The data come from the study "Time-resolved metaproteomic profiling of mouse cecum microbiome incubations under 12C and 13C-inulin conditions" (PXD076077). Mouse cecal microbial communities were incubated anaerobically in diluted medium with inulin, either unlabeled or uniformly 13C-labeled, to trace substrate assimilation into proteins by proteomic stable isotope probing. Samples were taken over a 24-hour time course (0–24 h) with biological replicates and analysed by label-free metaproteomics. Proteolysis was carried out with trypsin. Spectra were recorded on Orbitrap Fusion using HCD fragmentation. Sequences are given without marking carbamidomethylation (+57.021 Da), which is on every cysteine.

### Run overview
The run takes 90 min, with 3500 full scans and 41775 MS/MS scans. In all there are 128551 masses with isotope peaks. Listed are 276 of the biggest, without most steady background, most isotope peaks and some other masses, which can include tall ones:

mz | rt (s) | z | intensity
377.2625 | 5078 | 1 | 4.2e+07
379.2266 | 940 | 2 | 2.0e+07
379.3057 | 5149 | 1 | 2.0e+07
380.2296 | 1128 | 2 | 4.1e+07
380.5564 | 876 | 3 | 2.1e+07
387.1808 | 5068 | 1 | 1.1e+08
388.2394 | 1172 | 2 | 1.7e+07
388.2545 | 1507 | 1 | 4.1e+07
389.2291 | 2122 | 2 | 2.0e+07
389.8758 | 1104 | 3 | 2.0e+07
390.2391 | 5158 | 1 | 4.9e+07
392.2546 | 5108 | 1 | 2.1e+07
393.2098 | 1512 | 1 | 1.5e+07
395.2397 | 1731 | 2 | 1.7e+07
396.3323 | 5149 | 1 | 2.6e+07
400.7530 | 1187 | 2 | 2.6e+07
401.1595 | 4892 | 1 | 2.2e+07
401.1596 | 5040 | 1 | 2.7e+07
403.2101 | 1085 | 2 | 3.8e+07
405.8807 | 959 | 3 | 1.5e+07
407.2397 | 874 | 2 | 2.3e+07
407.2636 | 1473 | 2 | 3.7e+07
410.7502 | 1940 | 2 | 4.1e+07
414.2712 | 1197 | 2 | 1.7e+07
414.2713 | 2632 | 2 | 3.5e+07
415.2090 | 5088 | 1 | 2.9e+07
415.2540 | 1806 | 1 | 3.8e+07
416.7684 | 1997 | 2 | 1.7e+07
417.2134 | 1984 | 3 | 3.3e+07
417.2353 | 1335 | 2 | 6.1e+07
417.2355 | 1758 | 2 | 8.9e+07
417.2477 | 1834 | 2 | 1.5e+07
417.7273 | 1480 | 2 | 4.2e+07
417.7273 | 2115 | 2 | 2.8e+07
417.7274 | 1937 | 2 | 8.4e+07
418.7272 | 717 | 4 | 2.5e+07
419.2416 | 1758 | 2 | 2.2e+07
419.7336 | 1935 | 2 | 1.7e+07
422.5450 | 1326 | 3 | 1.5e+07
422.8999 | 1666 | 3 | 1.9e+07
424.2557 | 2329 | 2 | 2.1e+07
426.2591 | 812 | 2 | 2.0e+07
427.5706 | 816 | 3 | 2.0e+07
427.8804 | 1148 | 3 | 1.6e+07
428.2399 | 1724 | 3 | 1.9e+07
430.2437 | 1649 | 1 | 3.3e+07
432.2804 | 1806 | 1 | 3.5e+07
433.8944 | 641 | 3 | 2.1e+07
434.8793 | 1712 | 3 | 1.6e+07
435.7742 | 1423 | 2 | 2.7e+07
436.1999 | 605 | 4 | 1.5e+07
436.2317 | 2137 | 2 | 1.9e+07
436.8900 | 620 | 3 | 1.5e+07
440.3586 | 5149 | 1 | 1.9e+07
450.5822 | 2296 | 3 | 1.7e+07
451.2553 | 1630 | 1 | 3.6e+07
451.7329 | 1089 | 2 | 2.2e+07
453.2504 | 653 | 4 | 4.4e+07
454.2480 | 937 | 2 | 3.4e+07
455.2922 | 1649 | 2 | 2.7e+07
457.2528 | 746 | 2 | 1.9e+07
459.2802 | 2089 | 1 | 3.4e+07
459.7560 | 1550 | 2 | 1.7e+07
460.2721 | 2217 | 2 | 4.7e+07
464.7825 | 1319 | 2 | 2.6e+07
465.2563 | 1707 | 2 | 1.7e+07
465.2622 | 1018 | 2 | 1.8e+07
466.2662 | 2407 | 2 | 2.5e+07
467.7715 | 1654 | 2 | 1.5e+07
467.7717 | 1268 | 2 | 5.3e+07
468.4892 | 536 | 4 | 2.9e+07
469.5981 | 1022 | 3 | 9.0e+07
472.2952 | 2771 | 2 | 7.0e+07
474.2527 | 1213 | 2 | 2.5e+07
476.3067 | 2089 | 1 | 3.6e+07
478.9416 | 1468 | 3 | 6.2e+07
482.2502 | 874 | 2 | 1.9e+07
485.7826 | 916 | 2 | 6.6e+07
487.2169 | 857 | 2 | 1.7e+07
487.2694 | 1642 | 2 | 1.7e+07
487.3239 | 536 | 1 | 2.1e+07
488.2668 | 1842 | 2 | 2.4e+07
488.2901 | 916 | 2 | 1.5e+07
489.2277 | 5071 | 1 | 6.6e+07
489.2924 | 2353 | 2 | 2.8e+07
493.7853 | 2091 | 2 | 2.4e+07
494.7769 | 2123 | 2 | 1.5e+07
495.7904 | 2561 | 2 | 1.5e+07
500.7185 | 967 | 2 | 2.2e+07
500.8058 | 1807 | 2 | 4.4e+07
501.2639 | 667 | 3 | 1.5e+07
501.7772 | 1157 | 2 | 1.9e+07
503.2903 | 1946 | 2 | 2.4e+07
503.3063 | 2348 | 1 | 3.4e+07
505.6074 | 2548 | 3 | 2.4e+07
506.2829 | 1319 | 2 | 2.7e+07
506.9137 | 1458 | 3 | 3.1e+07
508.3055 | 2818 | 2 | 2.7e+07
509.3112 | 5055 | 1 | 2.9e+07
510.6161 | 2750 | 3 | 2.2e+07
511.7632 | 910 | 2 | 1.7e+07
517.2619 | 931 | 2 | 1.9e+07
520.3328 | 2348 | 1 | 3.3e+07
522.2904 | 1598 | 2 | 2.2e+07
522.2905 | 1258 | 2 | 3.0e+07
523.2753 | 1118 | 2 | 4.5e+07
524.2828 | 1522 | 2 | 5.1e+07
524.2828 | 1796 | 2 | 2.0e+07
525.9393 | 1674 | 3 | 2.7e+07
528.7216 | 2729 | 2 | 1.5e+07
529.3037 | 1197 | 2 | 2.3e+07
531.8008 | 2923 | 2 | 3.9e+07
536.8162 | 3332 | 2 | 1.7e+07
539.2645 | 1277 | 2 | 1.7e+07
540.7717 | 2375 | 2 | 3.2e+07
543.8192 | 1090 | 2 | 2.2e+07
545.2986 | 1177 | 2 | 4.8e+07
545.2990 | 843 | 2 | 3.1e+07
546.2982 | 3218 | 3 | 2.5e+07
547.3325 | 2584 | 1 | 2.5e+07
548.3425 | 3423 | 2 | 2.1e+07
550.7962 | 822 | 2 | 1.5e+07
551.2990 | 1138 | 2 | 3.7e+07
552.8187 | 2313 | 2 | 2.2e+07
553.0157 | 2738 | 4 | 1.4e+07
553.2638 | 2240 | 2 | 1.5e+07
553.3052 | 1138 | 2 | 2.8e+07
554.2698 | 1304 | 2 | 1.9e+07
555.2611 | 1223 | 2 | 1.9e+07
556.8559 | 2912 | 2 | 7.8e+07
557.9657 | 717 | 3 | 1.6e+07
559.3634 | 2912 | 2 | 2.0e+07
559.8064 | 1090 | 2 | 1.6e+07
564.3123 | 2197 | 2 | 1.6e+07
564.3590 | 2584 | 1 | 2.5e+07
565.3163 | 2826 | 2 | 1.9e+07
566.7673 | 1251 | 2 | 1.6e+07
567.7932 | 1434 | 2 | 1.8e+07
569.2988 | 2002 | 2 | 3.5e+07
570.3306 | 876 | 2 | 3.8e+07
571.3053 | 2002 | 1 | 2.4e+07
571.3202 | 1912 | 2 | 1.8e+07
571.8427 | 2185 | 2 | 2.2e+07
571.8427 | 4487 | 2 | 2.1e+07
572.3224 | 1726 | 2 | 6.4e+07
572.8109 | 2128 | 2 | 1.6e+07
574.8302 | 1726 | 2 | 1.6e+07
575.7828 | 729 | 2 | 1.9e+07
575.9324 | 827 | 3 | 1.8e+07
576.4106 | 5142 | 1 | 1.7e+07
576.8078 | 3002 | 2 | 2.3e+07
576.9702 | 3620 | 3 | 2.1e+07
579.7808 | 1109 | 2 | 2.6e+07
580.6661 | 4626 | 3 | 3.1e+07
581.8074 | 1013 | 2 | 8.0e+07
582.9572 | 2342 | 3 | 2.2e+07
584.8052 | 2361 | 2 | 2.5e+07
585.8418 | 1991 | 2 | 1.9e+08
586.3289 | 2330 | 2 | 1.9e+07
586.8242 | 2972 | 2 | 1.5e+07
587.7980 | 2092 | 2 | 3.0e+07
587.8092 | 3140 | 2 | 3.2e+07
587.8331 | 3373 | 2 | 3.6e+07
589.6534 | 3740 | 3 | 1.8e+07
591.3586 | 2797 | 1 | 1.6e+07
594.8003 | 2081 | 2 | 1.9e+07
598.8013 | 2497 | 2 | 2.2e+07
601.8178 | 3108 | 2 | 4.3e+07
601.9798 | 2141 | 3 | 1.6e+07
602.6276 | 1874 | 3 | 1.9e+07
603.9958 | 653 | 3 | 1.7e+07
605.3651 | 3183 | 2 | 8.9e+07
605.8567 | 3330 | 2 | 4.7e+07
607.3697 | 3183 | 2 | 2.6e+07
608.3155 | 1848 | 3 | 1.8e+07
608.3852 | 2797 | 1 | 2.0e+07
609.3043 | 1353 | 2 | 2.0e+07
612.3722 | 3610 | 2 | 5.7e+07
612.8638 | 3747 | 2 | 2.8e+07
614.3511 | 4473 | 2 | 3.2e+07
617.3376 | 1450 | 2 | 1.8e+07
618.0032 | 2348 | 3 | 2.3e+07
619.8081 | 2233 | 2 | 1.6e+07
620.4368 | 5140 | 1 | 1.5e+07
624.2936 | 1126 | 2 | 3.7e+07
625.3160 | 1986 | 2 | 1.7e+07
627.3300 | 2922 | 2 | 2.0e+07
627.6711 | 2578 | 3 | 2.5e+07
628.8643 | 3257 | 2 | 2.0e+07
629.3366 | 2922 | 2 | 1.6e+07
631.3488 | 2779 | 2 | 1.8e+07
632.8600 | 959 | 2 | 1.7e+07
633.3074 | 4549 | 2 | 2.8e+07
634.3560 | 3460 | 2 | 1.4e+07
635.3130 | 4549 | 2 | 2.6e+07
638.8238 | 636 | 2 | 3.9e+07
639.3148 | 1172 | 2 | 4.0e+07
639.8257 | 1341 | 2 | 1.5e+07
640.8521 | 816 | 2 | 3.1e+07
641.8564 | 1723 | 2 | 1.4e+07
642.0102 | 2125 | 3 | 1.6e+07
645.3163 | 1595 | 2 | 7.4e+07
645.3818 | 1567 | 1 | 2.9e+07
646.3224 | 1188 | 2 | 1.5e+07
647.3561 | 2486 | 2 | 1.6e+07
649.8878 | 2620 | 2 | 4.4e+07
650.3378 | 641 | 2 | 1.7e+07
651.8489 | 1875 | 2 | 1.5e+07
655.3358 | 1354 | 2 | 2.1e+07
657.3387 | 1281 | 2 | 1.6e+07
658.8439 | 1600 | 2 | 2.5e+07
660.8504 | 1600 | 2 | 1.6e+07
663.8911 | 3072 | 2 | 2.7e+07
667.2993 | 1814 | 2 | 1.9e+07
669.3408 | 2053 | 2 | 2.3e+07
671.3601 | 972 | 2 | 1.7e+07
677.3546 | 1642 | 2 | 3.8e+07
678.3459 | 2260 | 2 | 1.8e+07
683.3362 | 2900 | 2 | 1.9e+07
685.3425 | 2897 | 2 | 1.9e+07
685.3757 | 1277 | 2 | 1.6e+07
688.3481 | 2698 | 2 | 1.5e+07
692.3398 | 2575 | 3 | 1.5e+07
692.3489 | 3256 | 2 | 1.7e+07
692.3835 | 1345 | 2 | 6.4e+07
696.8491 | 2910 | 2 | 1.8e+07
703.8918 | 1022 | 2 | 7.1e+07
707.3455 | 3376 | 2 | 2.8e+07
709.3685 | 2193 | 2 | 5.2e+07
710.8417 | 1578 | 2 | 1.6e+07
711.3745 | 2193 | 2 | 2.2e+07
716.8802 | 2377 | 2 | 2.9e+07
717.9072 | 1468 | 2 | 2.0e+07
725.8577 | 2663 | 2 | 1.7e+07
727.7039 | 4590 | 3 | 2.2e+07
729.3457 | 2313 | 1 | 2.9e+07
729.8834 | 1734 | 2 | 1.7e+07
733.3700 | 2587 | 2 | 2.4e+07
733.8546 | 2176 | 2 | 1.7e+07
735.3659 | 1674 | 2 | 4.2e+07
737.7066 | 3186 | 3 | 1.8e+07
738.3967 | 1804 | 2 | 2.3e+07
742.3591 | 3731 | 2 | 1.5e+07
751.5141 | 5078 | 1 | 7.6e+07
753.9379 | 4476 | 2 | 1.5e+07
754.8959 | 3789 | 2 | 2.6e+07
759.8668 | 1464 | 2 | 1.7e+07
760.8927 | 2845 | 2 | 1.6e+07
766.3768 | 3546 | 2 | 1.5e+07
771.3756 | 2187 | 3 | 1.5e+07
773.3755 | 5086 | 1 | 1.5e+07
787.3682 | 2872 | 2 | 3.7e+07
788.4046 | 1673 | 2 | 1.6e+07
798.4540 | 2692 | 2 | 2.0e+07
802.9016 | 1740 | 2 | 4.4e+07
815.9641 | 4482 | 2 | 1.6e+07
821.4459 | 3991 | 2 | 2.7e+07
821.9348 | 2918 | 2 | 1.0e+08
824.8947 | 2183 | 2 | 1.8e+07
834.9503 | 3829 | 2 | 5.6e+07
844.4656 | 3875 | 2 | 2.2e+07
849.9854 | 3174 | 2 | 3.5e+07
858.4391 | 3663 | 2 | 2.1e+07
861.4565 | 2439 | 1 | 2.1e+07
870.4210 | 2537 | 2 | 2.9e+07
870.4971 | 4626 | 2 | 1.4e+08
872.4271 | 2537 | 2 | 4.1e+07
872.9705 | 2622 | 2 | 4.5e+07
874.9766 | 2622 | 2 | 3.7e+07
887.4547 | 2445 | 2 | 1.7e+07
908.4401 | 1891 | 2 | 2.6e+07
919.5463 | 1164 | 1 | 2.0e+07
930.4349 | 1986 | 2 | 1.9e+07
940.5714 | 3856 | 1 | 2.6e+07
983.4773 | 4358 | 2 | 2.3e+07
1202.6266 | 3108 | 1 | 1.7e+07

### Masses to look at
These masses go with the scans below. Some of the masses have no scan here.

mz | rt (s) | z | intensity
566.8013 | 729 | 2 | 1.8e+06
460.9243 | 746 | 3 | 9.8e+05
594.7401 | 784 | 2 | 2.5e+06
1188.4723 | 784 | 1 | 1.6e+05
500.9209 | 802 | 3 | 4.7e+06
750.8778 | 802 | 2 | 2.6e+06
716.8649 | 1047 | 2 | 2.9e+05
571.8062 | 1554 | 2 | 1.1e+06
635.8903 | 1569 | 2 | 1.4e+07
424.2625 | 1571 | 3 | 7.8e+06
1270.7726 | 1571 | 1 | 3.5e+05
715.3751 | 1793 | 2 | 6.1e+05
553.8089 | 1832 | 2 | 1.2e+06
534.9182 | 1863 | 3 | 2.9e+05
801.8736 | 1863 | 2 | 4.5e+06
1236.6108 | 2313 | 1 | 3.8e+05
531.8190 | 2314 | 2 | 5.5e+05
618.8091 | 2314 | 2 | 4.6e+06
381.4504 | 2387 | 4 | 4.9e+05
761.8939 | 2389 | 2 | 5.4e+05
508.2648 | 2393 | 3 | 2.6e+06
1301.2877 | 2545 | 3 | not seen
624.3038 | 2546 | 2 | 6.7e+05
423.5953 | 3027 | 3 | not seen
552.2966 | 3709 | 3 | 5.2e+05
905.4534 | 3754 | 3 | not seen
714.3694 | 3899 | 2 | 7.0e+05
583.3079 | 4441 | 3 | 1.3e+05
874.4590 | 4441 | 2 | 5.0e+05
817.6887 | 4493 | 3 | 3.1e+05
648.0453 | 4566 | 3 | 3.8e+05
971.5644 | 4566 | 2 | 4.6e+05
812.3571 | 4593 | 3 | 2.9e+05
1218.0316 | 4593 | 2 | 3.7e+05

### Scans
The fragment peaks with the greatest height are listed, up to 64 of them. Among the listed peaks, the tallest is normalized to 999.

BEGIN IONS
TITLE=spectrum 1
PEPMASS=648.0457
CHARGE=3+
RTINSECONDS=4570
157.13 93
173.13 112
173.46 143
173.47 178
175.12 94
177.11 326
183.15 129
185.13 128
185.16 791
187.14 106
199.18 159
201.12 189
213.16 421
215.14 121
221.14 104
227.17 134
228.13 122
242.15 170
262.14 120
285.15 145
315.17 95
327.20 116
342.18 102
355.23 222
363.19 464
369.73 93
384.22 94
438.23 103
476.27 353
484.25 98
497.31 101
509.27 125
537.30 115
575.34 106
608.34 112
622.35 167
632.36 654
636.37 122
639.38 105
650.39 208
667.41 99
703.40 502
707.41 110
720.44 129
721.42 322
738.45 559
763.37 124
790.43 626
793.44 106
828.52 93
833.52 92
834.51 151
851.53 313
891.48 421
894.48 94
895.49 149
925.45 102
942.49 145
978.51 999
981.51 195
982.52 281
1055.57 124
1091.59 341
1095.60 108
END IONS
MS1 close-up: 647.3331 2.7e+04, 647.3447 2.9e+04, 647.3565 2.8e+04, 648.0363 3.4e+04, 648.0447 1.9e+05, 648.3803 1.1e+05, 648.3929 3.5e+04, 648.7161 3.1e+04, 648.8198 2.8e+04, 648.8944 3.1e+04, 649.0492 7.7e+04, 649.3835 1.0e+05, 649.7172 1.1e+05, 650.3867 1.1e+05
Sequence: VLNGLGIAIISTSAGVITDK
Reliability: confident
Competing matches: none
Annotation:
ion	m/z
y(10)	978.51
a(2)	185.16
y(6)	632.36
y(8)	790.43
b(8)	738.45
y(7)	703.40
y(3)	363.19
y(9)	891.48
b(2)	213.16
y(4)	476.27
y(11)	1091.59
b(8)-NH3	721.42
b(9)	851.53
int LGIA	355.23
b(7)-NH3	650.39
int IS	201.12
int GIA	242.15
int II-CO	199.18
b(9)-NH3	834.51
int LNG	285.15
int II	227.17
b(8)-H2O	720.44
int IA	185.13
int LN	228.13
int IT	215.14
y(2)	262.14
b(3)	327.20
b(6)-NH3	537.30
int IS-CO	173.13
y(5)	575.34
int IT-CO	187.14
int NGLG	342.18
b(5)	497.31
b(7)	667.41
int SAGV	315.17
b(4)	384.22
int IA-CO	157.13
b(9)-H2O	833.52

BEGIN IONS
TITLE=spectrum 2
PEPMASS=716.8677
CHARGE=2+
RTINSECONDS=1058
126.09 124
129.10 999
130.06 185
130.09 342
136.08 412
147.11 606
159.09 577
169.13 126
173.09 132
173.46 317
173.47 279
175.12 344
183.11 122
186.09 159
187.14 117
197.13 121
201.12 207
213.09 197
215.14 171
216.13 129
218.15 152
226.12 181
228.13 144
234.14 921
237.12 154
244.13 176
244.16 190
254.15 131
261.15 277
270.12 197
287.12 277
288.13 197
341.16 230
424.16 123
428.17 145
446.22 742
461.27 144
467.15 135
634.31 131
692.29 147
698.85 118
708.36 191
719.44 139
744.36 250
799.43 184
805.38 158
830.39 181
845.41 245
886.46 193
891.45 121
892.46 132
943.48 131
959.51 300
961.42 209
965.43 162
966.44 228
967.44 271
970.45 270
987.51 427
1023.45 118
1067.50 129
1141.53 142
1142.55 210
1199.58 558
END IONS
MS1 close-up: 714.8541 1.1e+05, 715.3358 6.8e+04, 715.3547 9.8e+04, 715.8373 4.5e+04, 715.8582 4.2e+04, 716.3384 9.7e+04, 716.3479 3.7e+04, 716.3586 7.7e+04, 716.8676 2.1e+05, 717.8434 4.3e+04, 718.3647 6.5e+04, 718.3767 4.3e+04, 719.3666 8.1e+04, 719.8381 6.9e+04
Sequence: RGEETLISTPDSK
Reliability: probable
Competing matches: none
Annotation:
ion	m/z
y(1)-H2O	129.10
y(2)	234.14
y(4)	446.22
y(1)	147.11
b(11)	1199.58
b(9)	987.51
y(1)-NH3	130.09
a(9)	959.51
b(8)	886.46
prec-NH3^2+	708.36
b(7)	799.43
y(6)	634.31
y(2)-H2O	216.13

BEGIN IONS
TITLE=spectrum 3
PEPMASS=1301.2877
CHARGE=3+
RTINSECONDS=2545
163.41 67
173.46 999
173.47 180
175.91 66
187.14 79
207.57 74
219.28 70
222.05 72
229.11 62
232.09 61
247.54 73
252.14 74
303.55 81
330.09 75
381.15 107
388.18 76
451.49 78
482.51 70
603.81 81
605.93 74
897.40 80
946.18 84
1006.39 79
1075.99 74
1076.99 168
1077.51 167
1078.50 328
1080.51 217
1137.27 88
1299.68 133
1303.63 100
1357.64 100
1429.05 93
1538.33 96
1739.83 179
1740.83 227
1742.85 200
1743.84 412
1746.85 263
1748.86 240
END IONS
Sequence: unknown

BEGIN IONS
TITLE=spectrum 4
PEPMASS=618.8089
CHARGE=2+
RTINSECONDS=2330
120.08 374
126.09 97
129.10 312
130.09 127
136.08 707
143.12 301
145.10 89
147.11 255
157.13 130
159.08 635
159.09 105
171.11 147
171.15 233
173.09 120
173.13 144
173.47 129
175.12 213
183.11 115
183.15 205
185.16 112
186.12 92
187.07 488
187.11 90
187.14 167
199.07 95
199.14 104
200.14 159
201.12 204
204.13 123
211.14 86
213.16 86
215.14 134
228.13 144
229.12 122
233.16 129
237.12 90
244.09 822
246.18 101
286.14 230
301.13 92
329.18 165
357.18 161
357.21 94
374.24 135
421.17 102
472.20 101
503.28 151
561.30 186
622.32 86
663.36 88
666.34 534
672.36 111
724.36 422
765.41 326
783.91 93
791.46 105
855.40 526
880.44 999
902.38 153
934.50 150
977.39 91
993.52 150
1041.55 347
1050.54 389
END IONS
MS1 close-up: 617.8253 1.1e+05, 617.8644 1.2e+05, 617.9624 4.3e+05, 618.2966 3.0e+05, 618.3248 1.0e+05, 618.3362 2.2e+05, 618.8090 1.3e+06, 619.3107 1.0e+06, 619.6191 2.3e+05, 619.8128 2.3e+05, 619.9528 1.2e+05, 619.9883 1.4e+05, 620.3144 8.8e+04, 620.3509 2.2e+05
Sequence: DAGLDVYEQVK
Reliability: confident
Competing matches: none
Annotation:
ion	m/z
y(7)	880.44
b(3)	244.09
imm(Y)	136.08
a(2)	159.08
y(5)	666.34
b(2)	187.07
y(9)	1050.54
y(6)	765.41
y(1)-H2O	129.10
int GL-CO	143.12
y(1)	147.11
int GLD	286.14
int LD-CO	201.12
y(10)^2+	561.30
a(4)	329.18
b(4)	357.18
int QV-CO	200.14
y(4)	503.28
y(8)	993.52
int GL	171.11
int QV	228.13
y(3)	374.24
y(1)-NH3	130.09
int LD	229.12
int YEQ	421.17
y(2)	246.18
b(5)	472.20
y(3)-NH3	357.21

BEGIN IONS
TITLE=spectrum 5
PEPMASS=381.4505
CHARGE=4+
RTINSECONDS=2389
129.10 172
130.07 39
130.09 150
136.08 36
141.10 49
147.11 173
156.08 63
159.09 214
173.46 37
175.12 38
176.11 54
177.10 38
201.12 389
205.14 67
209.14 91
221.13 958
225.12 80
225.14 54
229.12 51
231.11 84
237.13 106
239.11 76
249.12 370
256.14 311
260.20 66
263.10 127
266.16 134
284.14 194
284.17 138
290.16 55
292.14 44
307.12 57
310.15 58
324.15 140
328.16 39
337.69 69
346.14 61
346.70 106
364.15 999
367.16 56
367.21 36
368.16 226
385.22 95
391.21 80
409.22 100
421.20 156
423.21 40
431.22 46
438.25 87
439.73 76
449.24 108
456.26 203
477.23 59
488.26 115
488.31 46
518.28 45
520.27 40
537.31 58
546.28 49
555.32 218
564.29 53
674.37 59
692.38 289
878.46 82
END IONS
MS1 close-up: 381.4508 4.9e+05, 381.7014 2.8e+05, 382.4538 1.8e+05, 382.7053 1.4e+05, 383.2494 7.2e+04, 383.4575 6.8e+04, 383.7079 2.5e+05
Sequence: TFDIAPWHVATHK
Reliability: confident
Competing matches: none
Annotation:
ion	m/z
b(3)	364.15
a(2)	221.13
int DI-CO	201.12
b(2)	249.12
int PW-CO	256.14
y(6)	692.38
y(5)	555.32
imm(W)	159.09
y(4)	456.26
int PW	284.14
y(1)	147.11
y(1)-H2O	129.10
int PWH	421.20
y(1)-NH3	130.09
int WH	324.15
y(2)	284.17
y(2)-H2O	266.16
int FD	263.10
y(8)^2+	488.26
a(4)	449.24
y(6)^2+	346.70
int HV	237.13
int HVAT	409.22
y(3)	385.22
int HV-CO	209.14
y(4)-H2O	438.25
b(2)-H2O	231.11
y(7)	878.46
int TH	239.11
y(7)^2+	439.73
y(6)-H2O^2+	337.69
b(3)-H2O	346.14
y(6)-H2O	674.37
b(4)	477.23
int ATH	310.15
y(5)-H2O	537.31
int DI	229.12
y(7)-NH3^2+	431.22
int ATH-H2O	292.14
int WHV	423.21
int PWHV	520.27
y(3)-H2O	367.21

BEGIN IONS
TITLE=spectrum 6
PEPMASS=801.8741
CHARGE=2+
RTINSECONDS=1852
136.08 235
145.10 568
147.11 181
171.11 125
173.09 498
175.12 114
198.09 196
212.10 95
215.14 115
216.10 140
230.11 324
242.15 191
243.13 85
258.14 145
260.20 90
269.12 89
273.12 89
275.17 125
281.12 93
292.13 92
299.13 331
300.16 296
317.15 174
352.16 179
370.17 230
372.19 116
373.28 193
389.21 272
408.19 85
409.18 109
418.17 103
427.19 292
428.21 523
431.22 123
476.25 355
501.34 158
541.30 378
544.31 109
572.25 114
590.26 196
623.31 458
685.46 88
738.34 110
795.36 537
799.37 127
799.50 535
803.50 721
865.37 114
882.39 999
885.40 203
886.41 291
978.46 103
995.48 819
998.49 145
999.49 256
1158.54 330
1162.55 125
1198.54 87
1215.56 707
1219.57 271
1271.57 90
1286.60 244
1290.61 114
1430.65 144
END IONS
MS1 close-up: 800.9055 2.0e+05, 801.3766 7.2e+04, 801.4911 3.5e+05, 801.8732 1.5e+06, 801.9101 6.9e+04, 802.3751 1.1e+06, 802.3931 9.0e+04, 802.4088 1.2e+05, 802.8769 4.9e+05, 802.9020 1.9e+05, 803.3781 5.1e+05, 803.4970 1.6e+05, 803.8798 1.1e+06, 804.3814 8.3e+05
Sequence: TAGSAGYLSGDFSNQK
Reliability: confident
Competing matches: none
Annotation:
ion	m/z
y(8)	882.39
y(9)	995.48
y(11)	1215.56
a(2)	145.10
y(7)	795.36
b(2)	173.09
y(5)	623.31
y(4)	476.25
b(4)-H2O	299.13
y(10)	1158.54
b(3)	230.11
b(6)-H2O	427.19
y(3)	389.21
y(12)	1286.60
imm(Y)	136.08
b(5)-H2O	370.17
int AGS-H2O	198.09
b(7)-H2O	590.26
y(1)	147.11
b(4)	317.15
y(2)-NH3	258.14
y(14)	1430.65
int AGS	216.10
y(2)	275.17
y(3)-NH3	372.19
y(8)-NH3	865.37
y(6)	738.34
y(9)-NH3	978.46
b(3)-H2O	212.10
int AGY	292.13
int GSAG	273.12
y(11)-NH3	1198.54

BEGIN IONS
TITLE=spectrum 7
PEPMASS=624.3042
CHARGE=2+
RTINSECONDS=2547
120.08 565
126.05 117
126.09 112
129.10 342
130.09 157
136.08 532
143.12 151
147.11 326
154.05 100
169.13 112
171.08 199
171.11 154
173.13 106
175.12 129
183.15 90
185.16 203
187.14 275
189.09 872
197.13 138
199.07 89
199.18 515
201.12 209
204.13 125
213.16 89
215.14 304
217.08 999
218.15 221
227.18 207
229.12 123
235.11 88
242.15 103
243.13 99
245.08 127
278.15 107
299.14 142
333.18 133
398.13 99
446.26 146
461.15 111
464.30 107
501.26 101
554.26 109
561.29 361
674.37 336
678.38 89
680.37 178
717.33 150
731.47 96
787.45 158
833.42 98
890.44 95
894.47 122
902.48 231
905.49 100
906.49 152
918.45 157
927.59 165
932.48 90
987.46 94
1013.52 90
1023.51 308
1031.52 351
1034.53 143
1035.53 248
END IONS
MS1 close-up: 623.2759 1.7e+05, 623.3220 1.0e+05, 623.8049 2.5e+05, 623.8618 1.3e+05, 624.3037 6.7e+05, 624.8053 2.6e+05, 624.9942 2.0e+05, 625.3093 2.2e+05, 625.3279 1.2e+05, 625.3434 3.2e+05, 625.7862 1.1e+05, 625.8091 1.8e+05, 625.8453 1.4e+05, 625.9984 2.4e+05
Sequence: SEEDLIDLDAK
Reliability: confident
Competing matches: none
Annotation:
ion	m/z
b(2)	217.08
a(2)	189.09
y(5)	561.29
y(9)	1031.52
y(1)-H2O	129.10
y(6)	674.37
y(1)	147.11
y(8)	902.48
y(2)	218.15
y(2)-NH3	201.12
y(7)	787.45
y(1)-NH3	130.09
y(4)	446.26
y(3)	333.18
b(4)	461.15
y(9)-H2O	1013.52
b(2)-H2O	199.07

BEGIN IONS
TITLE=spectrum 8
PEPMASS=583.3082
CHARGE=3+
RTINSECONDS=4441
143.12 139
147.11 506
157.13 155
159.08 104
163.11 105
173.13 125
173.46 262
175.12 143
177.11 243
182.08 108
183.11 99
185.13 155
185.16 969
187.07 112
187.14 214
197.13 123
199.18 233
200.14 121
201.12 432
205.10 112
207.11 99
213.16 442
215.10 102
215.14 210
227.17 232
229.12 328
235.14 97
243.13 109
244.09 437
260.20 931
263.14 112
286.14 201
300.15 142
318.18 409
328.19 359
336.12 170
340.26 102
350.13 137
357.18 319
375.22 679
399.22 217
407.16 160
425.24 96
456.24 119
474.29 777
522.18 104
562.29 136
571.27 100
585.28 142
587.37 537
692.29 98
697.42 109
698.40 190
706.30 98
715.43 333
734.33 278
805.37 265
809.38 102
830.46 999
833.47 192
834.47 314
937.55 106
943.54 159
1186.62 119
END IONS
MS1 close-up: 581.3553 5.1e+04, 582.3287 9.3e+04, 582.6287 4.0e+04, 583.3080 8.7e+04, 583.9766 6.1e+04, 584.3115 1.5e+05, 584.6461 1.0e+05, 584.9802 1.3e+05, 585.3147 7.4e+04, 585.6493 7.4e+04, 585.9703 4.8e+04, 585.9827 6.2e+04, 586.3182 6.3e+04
Sequence: IVDAYGDALDQIVDLK
Reliability: confident
Competing matches: none
Annotation:
ion	m/z
y(7)	830.46
a(2)	185.16
y(2)	260.20
y(4)	474.29
y(3)	375.22
y(5)	587.37
y(1)	147.11
b(2)	213.16
int DQ	244.09
int LD-CO	201.12
b(3)	328.19
y(6)	715.43
int LD	229.12
int LDQ	357.18
b(7)	734.33
b(8)	805.37
b(4)	399.22
int VDA	286.14
y(6)-NH3	698.40
int YGD	336.12
int DAYG	407.16
y(8)	943.54
int AL-CO	157.13
int AL	185.13
int DAL	300.15
int DAY	350.13
b(5)	562.29
y(11)	1186.62
int DQIV	456.24
int DA	187.07
y(6)-H2O	697.42
int DA-CO	159.08
int VD	215.10

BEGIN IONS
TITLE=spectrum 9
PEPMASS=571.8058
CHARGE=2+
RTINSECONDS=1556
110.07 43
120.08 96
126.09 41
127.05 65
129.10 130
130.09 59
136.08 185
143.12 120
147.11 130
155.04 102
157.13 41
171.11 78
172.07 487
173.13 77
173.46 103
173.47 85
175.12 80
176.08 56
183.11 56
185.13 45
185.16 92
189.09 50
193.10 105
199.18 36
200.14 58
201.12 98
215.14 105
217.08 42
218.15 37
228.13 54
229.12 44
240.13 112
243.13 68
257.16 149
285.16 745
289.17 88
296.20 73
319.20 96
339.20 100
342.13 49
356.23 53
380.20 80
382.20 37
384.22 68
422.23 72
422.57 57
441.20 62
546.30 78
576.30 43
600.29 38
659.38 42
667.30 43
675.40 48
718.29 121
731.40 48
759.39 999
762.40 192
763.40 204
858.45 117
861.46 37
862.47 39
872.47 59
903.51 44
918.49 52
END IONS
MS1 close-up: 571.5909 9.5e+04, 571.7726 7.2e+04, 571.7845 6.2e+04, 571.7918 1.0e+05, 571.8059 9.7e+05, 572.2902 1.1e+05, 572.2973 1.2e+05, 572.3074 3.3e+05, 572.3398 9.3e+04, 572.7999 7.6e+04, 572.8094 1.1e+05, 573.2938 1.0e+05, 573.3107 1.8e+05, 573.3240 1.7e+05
Sequence: GNLVPDEVTAK
Reliability: confident
Competing matches: none
Annotation:
ion	m/z
y(7)	759.39
b(3)	285.16
b(2)	172.07
a(3)	257.16
y(1)-H2O	129.10
y(1)	147.11
y(8)	858.45
b(2)-NH3	155.04
y(2)-NH3	201.12
y(3)	319.20
y(7)^2+	380.20
b(4)	384.22
int VPDE	441.20
y(1)-NH3	130.09
y(2)-H2O	200.14
int NL	228.13
a(4)	356.23
int PDE	342.13
int EV	229.12
y(2)	218.15

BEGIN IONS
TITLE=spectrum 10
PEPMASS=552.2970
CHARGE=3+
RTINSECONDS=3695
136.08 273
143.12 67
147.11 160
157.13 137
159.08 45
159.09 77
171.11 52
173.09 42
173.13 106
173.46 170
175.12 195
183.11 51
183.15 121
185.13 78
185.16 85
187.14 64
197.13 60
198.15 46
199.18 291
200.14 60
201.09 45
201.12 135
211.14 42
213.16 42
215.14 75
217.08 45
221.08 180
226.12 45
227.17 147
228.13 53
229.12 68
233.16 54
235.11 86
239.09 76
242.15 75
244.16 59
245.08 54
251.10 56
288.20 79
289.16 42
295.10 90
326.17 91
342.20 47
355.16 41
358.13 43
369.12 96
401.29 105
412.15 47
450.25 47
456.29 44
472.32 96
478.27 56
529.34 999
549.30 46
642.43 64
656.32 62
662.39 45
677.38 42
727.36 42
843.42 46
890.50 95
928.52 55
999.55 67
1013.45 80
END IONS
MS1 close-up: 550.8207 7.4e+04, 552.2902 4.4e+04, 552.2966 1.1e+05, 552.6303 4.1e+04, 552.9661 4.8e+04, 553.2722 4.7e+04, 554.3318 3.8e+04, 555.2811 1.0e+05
Sequence: LLDQGQ[Deamidated]AGDNIGALLR
Reliability: possible
Competing matches: LLDQ[Deamidated]GQAGDNIGALLR - possible
Annotation, taking the likeliest candidate:
ion	m/z
y(5)	529.34
a(2)	199.18
y(1)	175.12
b(2)	227.17
y(3)	401.29
y(4)	472.32
b(10)	1013.45
y(2)	288.20
int IGA	242.15
y(10)	999.55
y(6)	642.43
b(6)	656.32
y(9)	928.52
b(3)	342.20
int AGDN	358.13
b(7)	727.36

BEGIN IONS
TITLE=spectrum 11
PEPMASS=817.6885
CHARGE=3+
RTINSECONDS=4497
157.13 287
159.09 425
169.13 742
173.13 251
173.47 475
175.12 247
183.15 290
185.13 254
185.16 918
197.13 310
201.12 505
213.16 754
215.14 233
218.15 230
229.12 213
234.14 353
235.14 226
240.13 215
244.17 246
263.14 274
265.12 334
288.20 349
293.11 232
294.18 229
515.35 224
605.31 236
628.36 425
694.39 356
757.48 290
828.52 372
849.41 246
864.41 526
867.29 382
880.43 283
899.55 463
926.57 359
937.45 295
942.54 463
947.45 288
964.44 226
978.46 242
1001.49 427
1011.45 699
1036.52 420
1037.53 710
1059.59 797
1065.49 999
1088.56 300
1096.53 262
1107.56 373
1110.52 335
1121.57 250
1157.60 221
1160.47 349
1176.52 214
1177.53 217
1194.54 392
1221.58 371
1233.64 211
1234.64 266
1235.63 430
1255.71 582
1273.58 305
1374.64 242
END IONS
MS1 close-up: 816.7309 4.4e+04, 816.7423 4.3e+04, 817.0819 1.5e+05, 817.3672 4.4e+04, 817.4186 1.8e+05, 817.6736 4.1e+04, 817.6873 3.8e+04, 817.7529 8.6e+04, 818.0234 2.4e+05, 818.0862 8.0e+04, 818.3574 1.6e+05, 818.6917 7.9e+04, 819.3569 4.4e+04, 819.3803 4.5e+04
Sequence: EYGGQGCDPLTYVM[Oxidation]CVEELSK
Reliability: probable
Competing matches: none
Annotation:
ion	m/z
y(8)	1011.45
y(7)	864.41
b(8)	867.29
y(2)	234.14
b(11)-H2O	1160.47
y(9)	1110.52
a(2)	265.12
y(10)	1273.58
y(8)-CH4SO	947.45
y(11)	1374.64
y(5)	605.31
b(2)	293.11

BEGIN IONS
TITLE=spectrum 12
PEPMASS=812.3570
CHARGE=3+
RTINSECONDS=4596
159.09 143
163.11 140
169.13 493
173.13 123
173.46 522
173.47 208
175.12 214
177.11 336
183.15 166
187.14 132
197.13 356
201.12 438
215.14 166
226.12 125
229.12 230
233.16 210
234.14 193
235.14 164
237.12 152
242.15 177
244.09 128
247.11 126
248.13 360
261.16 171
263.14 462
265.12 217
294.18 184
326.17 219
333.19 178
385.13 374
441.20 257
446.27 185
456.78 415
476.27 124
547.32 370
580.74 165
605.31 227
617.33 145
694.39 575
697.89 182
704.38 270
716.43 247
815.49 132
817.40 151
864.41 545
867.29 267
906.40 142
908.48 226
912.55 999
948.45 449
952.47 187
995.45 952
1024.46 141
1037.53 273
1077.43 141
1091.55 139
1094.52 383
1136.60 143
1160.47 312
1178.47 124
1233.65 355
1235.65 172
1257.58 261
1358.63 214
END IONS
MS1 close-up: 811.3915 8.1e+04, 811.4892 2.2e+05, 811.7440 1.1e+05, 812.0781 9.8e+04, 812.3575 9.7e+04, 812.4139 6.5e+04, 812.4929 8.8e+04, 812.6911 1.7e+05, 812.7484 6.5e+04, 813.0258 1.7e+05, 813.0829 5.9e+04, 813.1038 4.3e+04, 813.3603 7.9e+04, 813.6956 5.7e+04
Against scan 11, this peptide measures about 15.99 Da lighter. Shared peaks include that scan's b(8), y(2), y(5) and y(7). Moved by the same mass: that scan's y(8) to 995.45, y(9) to 1094.52, y(10) to 1257.58, y(11) to 1358.63.
Sequence: EYGGQGCDPLTYVMCVEELSK
Reliability: confident
Competing matches: none
Annotation:
ion	m/z
y(8)	995.45
y(7)	864.41
y(9)	1094.52
b(11)-H2O	1160.47
y(6)	704.38
b(8)	867.29
y(10)	1257.58
y(5)	605.31
int DPL	326.17
a(2)	265.12
y(11)	1358.63
y(2)	234.14
b(10)	1077.43
y(4)	476.27
b(11)	1178.47

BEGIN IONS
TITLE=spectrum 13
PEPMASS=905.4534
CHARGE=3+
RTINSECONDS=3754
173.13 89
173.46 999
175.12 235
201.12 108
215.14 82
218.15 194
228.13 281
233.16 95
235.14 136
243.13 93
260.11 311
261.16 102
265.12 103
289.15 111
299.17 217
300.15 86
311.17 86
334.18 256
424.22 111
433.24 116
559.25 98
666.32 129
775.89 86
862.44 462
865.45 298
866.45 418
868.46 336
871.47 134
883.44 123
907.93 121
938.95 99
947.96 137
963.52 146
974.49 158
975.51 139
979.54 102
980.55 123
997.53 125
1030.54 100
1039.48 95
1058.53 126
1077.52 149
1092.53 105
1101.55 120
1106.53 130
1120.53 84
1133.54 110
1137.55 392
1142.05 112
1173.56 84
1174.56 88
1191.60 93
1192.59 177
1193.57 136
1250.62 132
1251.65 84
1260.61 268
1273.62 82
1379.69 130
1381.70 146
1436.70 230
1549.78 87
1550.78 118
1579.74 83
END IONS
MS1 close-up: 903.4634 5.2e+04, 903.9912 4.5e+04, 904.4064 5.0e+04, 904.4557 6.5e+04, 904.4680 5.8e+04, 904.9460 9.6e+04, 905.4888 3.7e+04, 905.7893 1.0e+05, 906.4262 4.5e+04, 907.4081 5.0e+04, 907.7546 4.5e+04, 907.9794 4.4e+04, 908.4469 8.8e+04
Sequence: VAYVQM[Oxidation]LQSQGLLHDTYVYGVDAK
Reliability: probable
Competing matches: none
Annotation:
ion	m/z
b(3)	334.18
y(2)	218.15
y(19)^2+	1077.52
y(16)^2+	883.44
y(14)	1550.78
b(4)	433.24
b(20)^2+	1142.05
b(20)-NH3^2+	1133.54
y(2)-NH3	201.12
y(17)-NH3^2+	938.95
b(21)^2+	1191.60
y(14)^2+	775.89

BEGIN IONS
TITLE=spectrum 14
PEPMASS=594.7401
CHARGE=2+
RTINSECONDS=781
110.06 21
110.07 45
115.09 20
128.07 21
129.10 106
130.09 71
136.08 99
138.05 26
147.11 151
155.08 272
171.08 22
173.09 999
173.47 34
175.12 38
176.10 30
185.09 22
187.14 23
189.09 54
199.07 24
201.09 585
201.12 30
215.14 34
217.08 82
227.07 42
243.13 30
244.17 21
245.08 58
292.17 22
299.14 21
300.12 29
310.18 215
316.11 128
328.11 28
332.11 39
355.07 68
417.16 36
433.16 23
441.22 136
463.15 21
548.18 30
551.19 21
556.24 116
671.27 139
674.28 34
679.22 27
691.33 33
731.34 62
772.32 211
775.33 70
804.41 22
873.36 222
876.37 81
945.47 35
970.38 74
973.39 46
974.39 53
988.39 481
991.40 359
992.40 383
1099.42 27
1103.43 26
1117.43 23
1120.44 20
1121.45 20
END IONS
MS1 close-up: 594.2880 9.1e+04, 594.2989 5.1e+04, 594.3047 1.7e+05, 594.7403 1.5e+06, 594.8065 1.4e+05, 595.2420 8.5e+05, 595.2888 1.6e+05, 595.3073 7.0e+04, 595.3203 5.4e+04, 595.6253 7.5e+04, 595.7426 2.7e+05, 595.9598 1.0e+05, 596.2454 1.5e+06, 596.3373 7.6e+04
Sequence: AEDTTDDMYK
Reliability: confident
Competing matches: none
Annotation:
ion	m/z
a(2)	173.09
b(2)	201.09
y(8)	988.39
y(7)	873.36
y(2)	310.18
y(6)	772.32
y(1)	147.11
y(5)	671.27
y(3)	441.22
b(3)	316.11
y(4)	556.24
y(1)-H2O	129.10
imm(Y)	136.08
int DT	217.08
y(8)-H2O	970.38
y(1)-NH3	130.09
int ED	245.08
int DT-CO	189.09
int ED-H2O	227.07
int TDD	332.11
b(4)	417.16
y(9)-H2O	1099.42
int DT-H2O	199.07
y(9)	1117.43
int DTTD	433.16
y(2)-H2O	292.17
int TDDM	463.15

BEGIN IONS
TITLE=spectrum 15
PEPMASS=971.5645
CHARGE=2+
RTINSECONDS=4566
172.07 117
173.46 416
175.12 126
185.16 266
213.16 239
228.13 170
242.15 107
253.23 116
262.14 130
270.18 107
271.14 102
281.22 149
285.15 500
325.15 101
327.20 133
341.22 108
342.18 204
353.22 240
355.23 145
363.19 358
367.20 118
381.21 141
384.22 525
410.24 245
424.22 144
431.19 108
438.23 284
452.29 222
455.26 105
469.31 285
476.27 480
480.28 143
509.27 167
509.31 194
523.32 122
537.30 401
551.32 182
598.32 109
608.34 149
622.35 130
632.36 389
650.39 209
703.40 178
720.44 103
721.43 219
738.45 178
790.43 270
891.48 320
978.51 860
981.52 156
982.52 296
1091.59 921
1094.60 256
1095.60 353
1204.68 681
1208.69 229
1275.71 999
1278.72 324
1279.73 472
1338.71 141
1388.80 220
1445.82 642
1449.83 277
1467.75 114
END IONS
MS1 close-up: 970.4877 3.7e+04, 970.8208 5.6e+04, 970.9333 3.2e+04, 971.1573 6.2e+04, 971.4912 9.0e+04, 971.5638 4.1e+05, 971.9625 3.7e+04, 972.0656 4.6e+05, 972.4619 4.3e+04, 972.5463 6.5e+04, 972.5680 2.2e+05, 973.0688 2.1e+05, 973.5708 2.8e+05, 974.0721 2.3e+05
The same neutral mass as scan 1, at another charge and at about the same time. Shared peaks include that scan's y(3), y(4), y(6), y(7), y(8), y(9), y(10) and y(11).
Sequence: VLNGLGIAIISTSAGVITDK
Reliability: confident
Competing matches: none
Annotation:
ion	m/z
y(13)	1275.71
y(11)	1091.59
y(10)	978.51
y(12)	1204.68
y(15)	1445.82
b(4)	384.22
int LNG	285.15
y(4)	476.27
b(6)-NH3	537.30
y(6)	632.36
y(3)	363.19
y(9)	891.48
b(16)-NH3	1449.83
y(8)	790.43
a(2)	185.16
b(2)	213.16
y(14)	1388.80
b(8)-NH3	721.43
b(7)-NH3	650.39
int NGLG	342.18
y(7)	703.40
b(8)	738.45
int LN	228.13
int LGIA	355.23
b(5)-NH3	480.28
b(3)	327.20
y(2)	262.14
b(4)-NH3	367.20
int NG	172.07
int GLGI	341.22
int GIA	242.15
int GVI	270.18
b(8)-H2O	720.44

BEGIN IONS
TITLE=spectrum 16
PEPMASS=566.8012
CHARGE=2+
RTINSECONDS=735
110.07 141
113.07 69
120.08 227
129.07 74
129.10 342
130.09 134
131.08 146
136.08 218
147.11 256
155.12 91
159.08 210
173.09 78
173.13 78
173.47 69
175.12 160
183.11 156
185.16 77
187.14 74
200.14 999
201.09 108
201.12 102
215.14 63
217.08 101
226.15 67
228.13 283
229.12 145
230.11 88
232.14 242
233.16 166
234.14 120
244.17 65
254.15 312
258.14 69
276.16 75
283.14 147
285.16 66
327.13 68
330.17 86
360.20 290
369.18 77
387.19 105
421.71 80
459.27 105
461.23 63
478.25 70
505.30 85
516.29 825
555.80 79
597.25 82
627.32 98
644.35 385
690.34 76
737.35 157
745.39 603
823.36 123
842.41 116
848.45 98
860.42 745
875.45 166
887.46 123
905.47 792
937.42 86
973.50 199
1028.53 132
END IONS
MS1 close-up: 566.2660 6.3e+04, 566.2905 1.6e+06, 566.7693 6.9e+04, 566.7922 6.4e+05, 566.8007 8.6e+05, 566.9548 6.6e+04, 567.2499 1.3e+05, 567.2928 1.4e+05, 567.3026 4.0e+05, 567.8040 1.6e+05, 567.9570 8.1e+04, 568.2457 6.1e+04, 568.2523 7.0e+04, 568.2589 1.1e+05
Sequence: unknown
A peptide near this m/z would explain some peaks: GTLDTQGVNAR, charge 2, m/z 566.29; its peaks: b(2) 159.08, y(1) 175.12, y(3) 360.20, b(4) 387.19, y(4) 459.27, y(5) 516.29, y(6) 644.35, y(7) 745.39, y(8) 860.42, y(9) 973.50

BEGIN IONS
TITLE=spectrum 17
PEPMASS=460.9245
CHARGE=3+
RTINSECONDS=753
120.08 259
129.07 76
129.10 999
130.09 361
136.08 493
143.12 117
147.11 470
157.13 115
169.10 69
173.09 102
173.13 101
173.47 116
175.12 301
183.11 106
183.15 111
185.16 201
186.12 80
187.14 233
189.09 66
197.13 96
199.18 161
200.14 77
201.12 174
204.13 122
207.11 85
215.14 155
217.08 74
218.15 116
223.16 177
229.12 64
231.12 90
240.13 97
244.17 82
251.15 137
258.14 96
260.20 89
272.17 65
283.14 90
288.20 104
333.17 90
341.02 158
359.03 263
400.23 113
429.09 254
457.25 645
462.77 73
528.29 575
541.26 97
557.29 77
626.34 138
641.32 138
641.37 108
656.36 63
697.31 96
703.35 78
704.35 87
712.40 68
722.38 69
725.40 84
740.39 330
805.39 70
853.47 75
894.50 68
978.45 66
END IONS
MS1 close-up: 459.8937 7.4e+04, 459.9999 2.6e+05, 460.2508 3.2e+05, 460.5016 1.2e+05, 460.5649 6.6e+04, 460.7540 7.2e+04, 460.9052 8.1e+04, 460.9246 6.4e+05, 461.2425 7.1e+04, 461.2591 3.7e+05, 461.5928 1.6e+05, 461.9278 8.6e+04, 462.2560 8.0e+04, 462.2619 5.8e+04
Sequence: KDDVVVVTVNHR
Reliability: likely
Competing matches: AANRVNVSIHTAK - unlikely
Annotation, taking the likeliest candidate:
ion	m/z
y(1)	175.12
y(5)	626.34
y(6)	725.40
b(5)	557.29
b(6)	656.36

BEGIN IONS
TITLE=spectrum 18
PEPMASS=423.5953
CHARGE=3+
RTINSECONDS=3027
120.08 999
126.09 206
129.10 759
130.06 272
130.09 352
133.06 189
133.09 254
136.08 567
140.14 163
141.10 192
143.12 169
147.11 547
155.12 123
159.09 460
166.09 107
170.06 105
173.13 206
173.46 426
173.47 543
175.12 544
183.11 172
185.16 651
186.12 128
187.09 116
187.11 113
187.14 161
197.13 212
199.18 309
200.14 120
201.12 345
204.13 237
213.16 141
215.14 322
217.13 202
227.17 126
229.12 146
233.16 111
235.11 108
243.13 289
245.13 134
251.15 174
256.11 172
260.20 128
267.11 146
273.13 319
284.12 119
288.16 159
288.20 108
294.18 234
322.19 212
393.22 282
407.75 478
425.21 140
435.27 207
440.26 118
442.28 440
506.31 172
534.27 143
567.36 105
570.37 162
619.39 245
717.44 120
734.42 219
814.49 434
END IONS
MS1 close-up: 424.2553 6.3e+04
Sequence: VLELPFKPGLR
Reliability: confident
Competing matches: none
Annotation:
ion	m/z
imm(F)	120.08
a(2)	185.16
y(1)	175.12
y(7)^2+	407.75
y(4)	442.28
y(7)	814.49
y(5)	570.37
b(2)	213.16
y(6)	717.44
y(2)	288.20

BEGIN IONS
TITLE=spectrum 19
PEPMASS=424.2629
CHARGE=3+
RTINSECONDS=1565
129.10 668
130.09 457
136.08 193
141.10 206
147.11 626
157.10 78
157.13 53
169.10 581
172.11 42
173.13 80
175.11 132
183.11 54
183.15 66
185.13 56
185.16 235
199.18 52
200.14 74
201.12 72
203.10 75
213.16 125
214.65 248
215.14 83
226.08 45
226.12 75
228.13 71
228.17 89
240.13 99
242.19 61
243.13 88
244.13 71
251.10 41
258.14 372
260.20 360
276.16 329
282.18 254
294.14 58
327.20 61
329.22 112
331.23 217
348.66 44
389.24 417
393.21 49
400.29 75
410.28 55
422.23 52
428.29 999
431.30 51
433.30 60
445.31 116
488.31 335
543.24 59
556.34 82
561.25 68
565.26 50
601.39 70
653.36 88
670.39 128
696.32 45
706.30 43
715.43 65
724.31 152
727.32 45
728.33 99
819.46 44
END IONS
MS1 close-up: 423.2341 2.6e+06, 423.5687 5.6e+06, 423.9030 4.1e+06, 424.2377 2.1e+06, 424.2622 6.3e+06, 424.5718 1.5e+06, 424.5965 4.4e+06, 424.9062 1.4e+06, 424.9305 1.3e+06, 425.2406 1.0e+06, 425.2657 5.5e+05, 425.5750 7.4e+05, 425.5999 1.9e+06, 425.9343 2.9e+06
Sequence: KVTVQNLVIEK
Reliability: confident
Competing matches: none
Annotation:
ion	m/z
b(4)	428.29
y(1)-H2O	129.10
y(1)	147.11
y(1)-NH3	130.09
y(3)	389.24
y(2)-H2O	258.14
y(4)	488.31
y(2)	276.16
b(4)^2+	214.65
int LV-CO	185.16
b(6)	670.39
int LV	213.16
b(3)	329.22
b(2)	228.17
b(6)-NH3	653.36
int IE	243.13
int IE-CO	215.14
b(5)	556.34
int VT-CO	173.13
a(4)	400.29
int VQ-CO	200.14
int VT	201.12
int VQ	228.13
y(5)	601.39
y(6)	715.43
int NLV	327.20
b(4)-H2O	410.28
int VT-H2O	183.11

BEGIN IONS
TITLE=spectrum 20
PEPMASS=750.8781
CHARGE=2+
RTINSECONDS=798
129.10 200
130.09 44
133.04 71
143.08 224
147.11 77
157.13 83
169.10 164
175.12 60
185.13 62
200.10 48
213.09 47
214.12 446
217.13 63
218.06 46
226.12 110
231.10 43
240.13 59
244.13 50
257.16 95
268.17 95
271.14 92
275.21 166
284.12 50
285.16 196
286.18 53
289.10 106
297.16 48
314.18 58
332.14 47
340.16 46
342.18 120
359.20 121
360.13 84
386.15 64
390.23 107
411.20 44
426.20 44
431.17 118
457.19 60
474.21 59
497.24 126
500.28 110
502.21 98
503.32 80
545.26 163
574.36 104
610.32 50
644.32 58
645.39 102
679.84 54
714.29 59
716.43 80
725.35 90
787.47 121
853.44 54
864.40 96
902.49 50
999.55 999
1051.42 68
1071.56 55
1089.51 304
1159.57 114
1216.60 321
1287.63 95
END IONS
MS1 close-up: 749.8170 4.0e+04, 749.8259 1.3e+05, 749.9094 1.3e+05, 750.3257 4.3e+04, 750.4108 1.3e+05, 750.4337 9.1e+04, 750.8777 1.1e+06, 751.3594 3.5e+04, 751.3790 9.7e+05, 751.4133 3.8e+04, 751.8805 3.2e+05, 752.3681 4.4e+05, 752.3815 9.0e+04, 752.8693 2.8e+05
Sequence: AAAAGCPDAAAAIDKK
Reliability: confident
Competing matches: none
Annotation:
ion	m/z
y(10)	999.55
b(3)	214.12
y(12)	1216.60
b(2)	143.08
y(1)-H2O	129.10
b(4)	285.16
y(2)	275.21
int PDAAAA	497.24
y(8)	787.47
b(5)	342.18
y(11)	1159.57
y(10)^2+	500.28
y(3)	390.23
int AGC	289.10
y(5)	574.36
y(6)	645.39
b(6)	502.21
y(13)	1287.63
a(4)	257.16
int AAAG	271.14
int AAGC	360.13
int AI-CO	157.13
y(4)	503.32
y(7)	716.43
y(1)	147.11
imm(C(cam))	133.04
int AGCP	386.15
int AI	185.13
a(6)	474.21
b(8)	714.29
a(5)	314.18
y(13)^2+	644.32
y(14)^2+	679.84
int DK	244.13
y(9)	902.49
int PDA	284.12
int AAG	200.10
int PD	213.09
int GC	218.06
y(1)-NH3	130.09
int PDAAA	426.20

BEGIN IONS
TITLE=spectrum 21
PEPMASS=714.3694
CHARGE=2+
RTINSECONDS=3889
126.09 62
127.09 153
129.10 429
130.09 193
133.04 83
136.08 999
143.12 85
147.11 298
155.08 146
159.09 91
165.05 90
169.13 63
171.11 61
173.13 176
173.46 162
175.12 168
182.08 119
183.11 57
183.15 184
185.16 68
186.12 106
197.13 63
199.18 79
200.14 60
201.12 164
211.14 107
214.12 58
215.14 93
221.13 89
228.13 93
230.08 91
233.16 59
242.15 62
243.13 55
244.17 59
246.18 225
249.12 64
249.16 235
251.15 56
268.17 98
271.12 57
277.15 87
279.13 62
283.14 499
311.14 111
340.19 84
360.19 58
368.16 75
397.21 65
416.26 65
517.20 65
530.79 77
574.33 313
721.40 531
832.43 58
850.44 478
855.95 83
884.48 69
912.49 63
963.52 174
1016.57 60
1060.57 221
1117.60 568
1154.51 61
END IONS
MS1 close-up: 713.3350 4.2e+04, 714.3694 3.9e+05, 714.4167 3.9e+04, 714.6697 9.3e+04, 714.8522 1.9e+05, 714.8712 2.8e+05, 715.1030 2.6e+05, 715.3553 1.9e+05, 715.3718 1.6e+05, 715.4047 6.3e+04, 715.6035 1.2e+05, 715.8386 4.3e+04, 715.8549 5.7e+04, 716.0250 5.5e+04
Sequence: FYGPLEFGTAGLR
Reliability: confident
Competing matches: none
Annotation:
ion	m/z
imm(Y)	136.08
y(11)	1117.60
y(7)	721.40
a(2)	283.14
y(8)	850.44
y(6)	574.33
y(10)	1060.57
int PL-CO	183.15
y(9)	963.52
y(1)	175.12
int GP-CO	127.09
int GP	155.08
b(2)	311.14
int PL	211.14
int GPL	268.17
int LE-CO	215.14
int GL-CO	143.12
int PLE	340.19
y(10)^2+	530.79
b(3)	368.16
int GPLE	397.21
y(4)	416.26
int AGL	242.15
int GL	171.11
y(8)-H2O	832.43
int LE	243.13

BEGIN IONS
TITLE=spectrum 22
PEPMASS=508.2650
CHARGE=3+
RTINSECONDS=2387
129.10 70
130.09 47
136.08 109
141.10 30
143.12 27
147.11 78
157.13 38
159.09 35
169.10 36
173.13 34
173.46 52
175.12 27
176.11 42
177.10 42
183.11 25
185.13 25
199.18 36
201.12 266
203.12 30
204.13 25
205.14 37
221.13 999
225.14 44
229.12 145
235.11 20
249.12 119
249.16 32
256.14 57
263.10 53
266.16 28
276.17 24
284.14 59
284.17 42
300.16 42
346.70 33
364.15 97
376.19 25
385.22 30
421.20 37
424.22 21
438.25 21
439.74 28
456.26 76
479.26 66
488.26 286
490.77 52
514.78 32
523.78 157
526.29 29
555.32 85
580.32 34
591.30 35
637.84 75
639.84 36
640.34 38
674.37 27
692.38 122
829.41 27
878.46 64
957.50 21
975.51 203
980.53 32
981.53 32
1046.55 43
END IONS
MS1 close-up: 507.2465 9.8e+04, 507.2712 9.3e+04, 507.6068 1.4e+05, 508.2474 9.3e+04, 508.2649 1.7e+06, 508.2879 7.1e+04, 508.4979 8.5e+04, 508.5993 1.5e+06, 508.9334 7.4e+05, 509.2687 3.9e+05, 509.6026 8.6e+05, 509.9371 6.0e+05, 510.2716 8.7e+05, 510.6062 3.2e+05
The same neutral mass as scan 5, in a different charge state and at about the same time. The peaks in common include scan 5's y(3), y(4), y(5), y(6), y(6)^2+, y(7), y(7)^2+ and y(8)^2+.
Sequence: TFDIAPWHVATHK
Reliability: confident
Competing matches: none
Annotation:
ion	m/z
a(2)	221.13
y(8)^2+	488.26
int DI-CO	201.12
y(8)	975.51
y(9)^2+	523.78
int DI	229.12
y(6)	692.38
b(2)	249.12
b(3)	364.15
y(5)	555.32
y(1)	147.11
y(4)	456.26
y(11)^2+	637.84
y(1)-H2O	129.10
y(8)-H2O^2+	479.26
y(7)	878.46
int PW	284.14
int PW-CO	256.14
int FD	263.10
y(1)-NH3	130.09
y(9)	1046.55
int DIA	300.16
y(2)	284.17
int IA-CO	157.13
int PWH	421.20
int AP	169.10
int PWHVA	591.30
imm(W)	159.09
y(10)^2+	580.32
y(6)^2+	346.70
y(9)-H2O^2+	514.78
int AP-CO	141.10
y(3)	385.22
y(7)^2+	439.74
y(2)-H2O	266.16
y(6)-H2O	674.37
int FDI	376.19
int IA	185.13
y(8)-H2O	957.50
y(4)-H2O	438.25
int FD-CO	235.11

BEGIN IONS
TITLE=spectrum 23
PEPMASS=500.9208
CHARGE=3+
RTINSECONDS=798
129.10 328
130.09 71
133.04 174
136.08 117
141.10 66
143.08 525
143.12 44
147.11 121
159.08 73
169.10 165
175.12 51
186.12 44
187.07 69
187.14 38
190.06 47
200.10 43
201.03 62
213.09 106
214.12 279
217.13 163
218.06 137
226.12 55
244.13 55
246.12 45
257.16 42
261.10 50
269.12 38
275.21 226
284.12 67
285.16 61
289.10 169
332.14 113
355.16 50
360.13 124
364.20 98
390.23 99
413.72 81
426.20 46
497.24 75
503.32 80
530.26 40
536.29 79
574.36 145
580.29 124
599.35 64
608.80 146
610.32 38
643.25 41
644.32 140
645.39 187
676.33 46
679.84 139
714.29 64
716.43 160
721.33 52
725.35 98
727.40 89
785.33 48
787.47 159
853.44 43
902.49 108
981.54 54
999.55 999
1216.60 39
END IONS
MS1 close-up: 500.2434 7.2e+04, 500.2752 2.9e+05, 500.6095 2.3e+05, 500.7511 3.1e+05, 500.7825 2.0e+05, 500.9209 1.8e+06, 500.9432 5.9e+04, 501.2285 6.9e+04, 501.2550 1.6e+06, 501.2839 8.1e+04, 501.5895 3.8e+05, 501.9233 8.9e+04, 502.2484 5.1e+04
Same neutral mass as scan 20, in a different charge state and at about the same time. The peaks in common include that scan's y(6), y(7), y(8), y(9), y(10), y(12), y(13)^2+ and y(14)^2+.
Sequence: AAAAGCPDAAAAIDKK
Reliability: confident
Competing matches: none
Annotation:
ion	m/z
y(10)	999.55
b(2)	143.08
y(1)-H2O	129.10
b(3)	214.12
y(2)	275.21
y(6)	645.39
imm(C(cam))	133.04
int AGC	289.10
y(7)	716.43
y(8)	787.47
y(12)^2+	608.80
y(5)	574.36
y(13)^2+	644.32
y(14)^2+	679.84
int GC	218.06
y(11)^2+	580.29
int AAGC	360.13
y(1)	147.11
y(9)	902.49
int PD	213.09
y(3)	390.23
y(4)	503.32
int PDAAAA	497.24
int DA-CO	159.08
y(1)-NH3	130.09
int DA	187.07
int PDA	284.12
b(8)	714.29
b(4)	285.16
int DK	244.13
y(10)-H2O	981.54
int PDAA	355.16
b(9)	785.33
int GC-CO	190.06
int PDAAA	426.20
a(3)	186.12
int AAG	200.10
a(4)	257.16
y(12)	1216.60

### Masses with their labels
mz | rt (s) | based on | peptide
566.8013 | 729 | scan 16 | no label
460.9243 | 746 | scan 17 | KDDVVVVTVNHR (uncertain)
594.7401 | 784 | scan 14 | AEDTTDDMYK
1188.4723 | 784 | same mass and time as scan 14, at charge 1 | AEDTTDDMYK
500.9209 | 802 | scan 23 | AAAAGCPDAAAAIDKK
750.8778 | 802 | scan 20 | AAAAGCPDAAAAIDKK
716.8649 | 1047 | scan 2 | RGEETLISTPDSK
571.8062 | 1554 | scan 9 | GNLVPDEVTAK
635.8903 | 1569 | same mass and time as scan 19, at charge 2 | KVTVQNLVIEK
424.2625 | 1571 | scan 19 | KVTVQNLVIEK
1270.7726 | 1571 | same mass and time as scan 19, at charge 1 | KVTVQNLVIEK
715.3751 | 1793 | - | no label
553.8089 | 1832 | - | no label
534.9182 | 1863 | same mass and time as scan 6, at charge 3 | TAGSAGYLSGDFSNQK
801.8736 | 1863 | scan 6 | TAGSAGYLSGDFSNQK
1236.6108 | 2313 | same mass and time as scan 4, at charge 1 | DAGLDVYEQVK
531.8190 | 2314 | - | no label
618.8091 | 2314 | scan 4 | DAGLDVYEQVK
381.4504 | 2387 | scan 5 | TFDIAPWHVATHK
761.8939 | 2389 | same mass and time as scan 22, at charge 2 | TFDIAPWHVATHK
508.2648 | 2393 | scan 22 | TFDIAPWHVATHK
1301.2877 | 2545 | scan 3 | no label
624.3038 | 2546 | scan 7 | SEEDLIDLDAK
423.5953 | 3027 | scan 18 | VLELPFKPGLR
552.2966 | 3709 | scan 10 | LLDQGQ[Deamidated]AGDNIGALLR (site uncertain)
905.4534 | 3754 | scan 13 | VAYVQM[Oxidation]LQSQGLLHDTYVYGVDAK
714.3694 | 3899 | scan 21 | FYGPLEFGTAGLR
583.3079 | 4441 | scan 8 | IVDAYGDALDQIVDLK
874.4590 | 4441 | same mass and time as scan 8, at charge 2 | IVDAYGDALDQIVDLK
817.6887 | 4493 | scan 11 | EYGGQGCDPLTYVM[Oxidation]CVEELSK
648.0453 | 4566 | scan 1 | VLNGLGIAIISTSAGVITDK
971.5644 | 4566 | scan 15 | VLNGLGIAIISTSAGVITDK
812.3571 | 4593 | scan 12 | EYGGQGCDPLTYVMCVEELSK
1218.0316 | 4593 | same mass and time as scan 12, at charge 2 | EYGGQGCDPLTYVMCVEELSK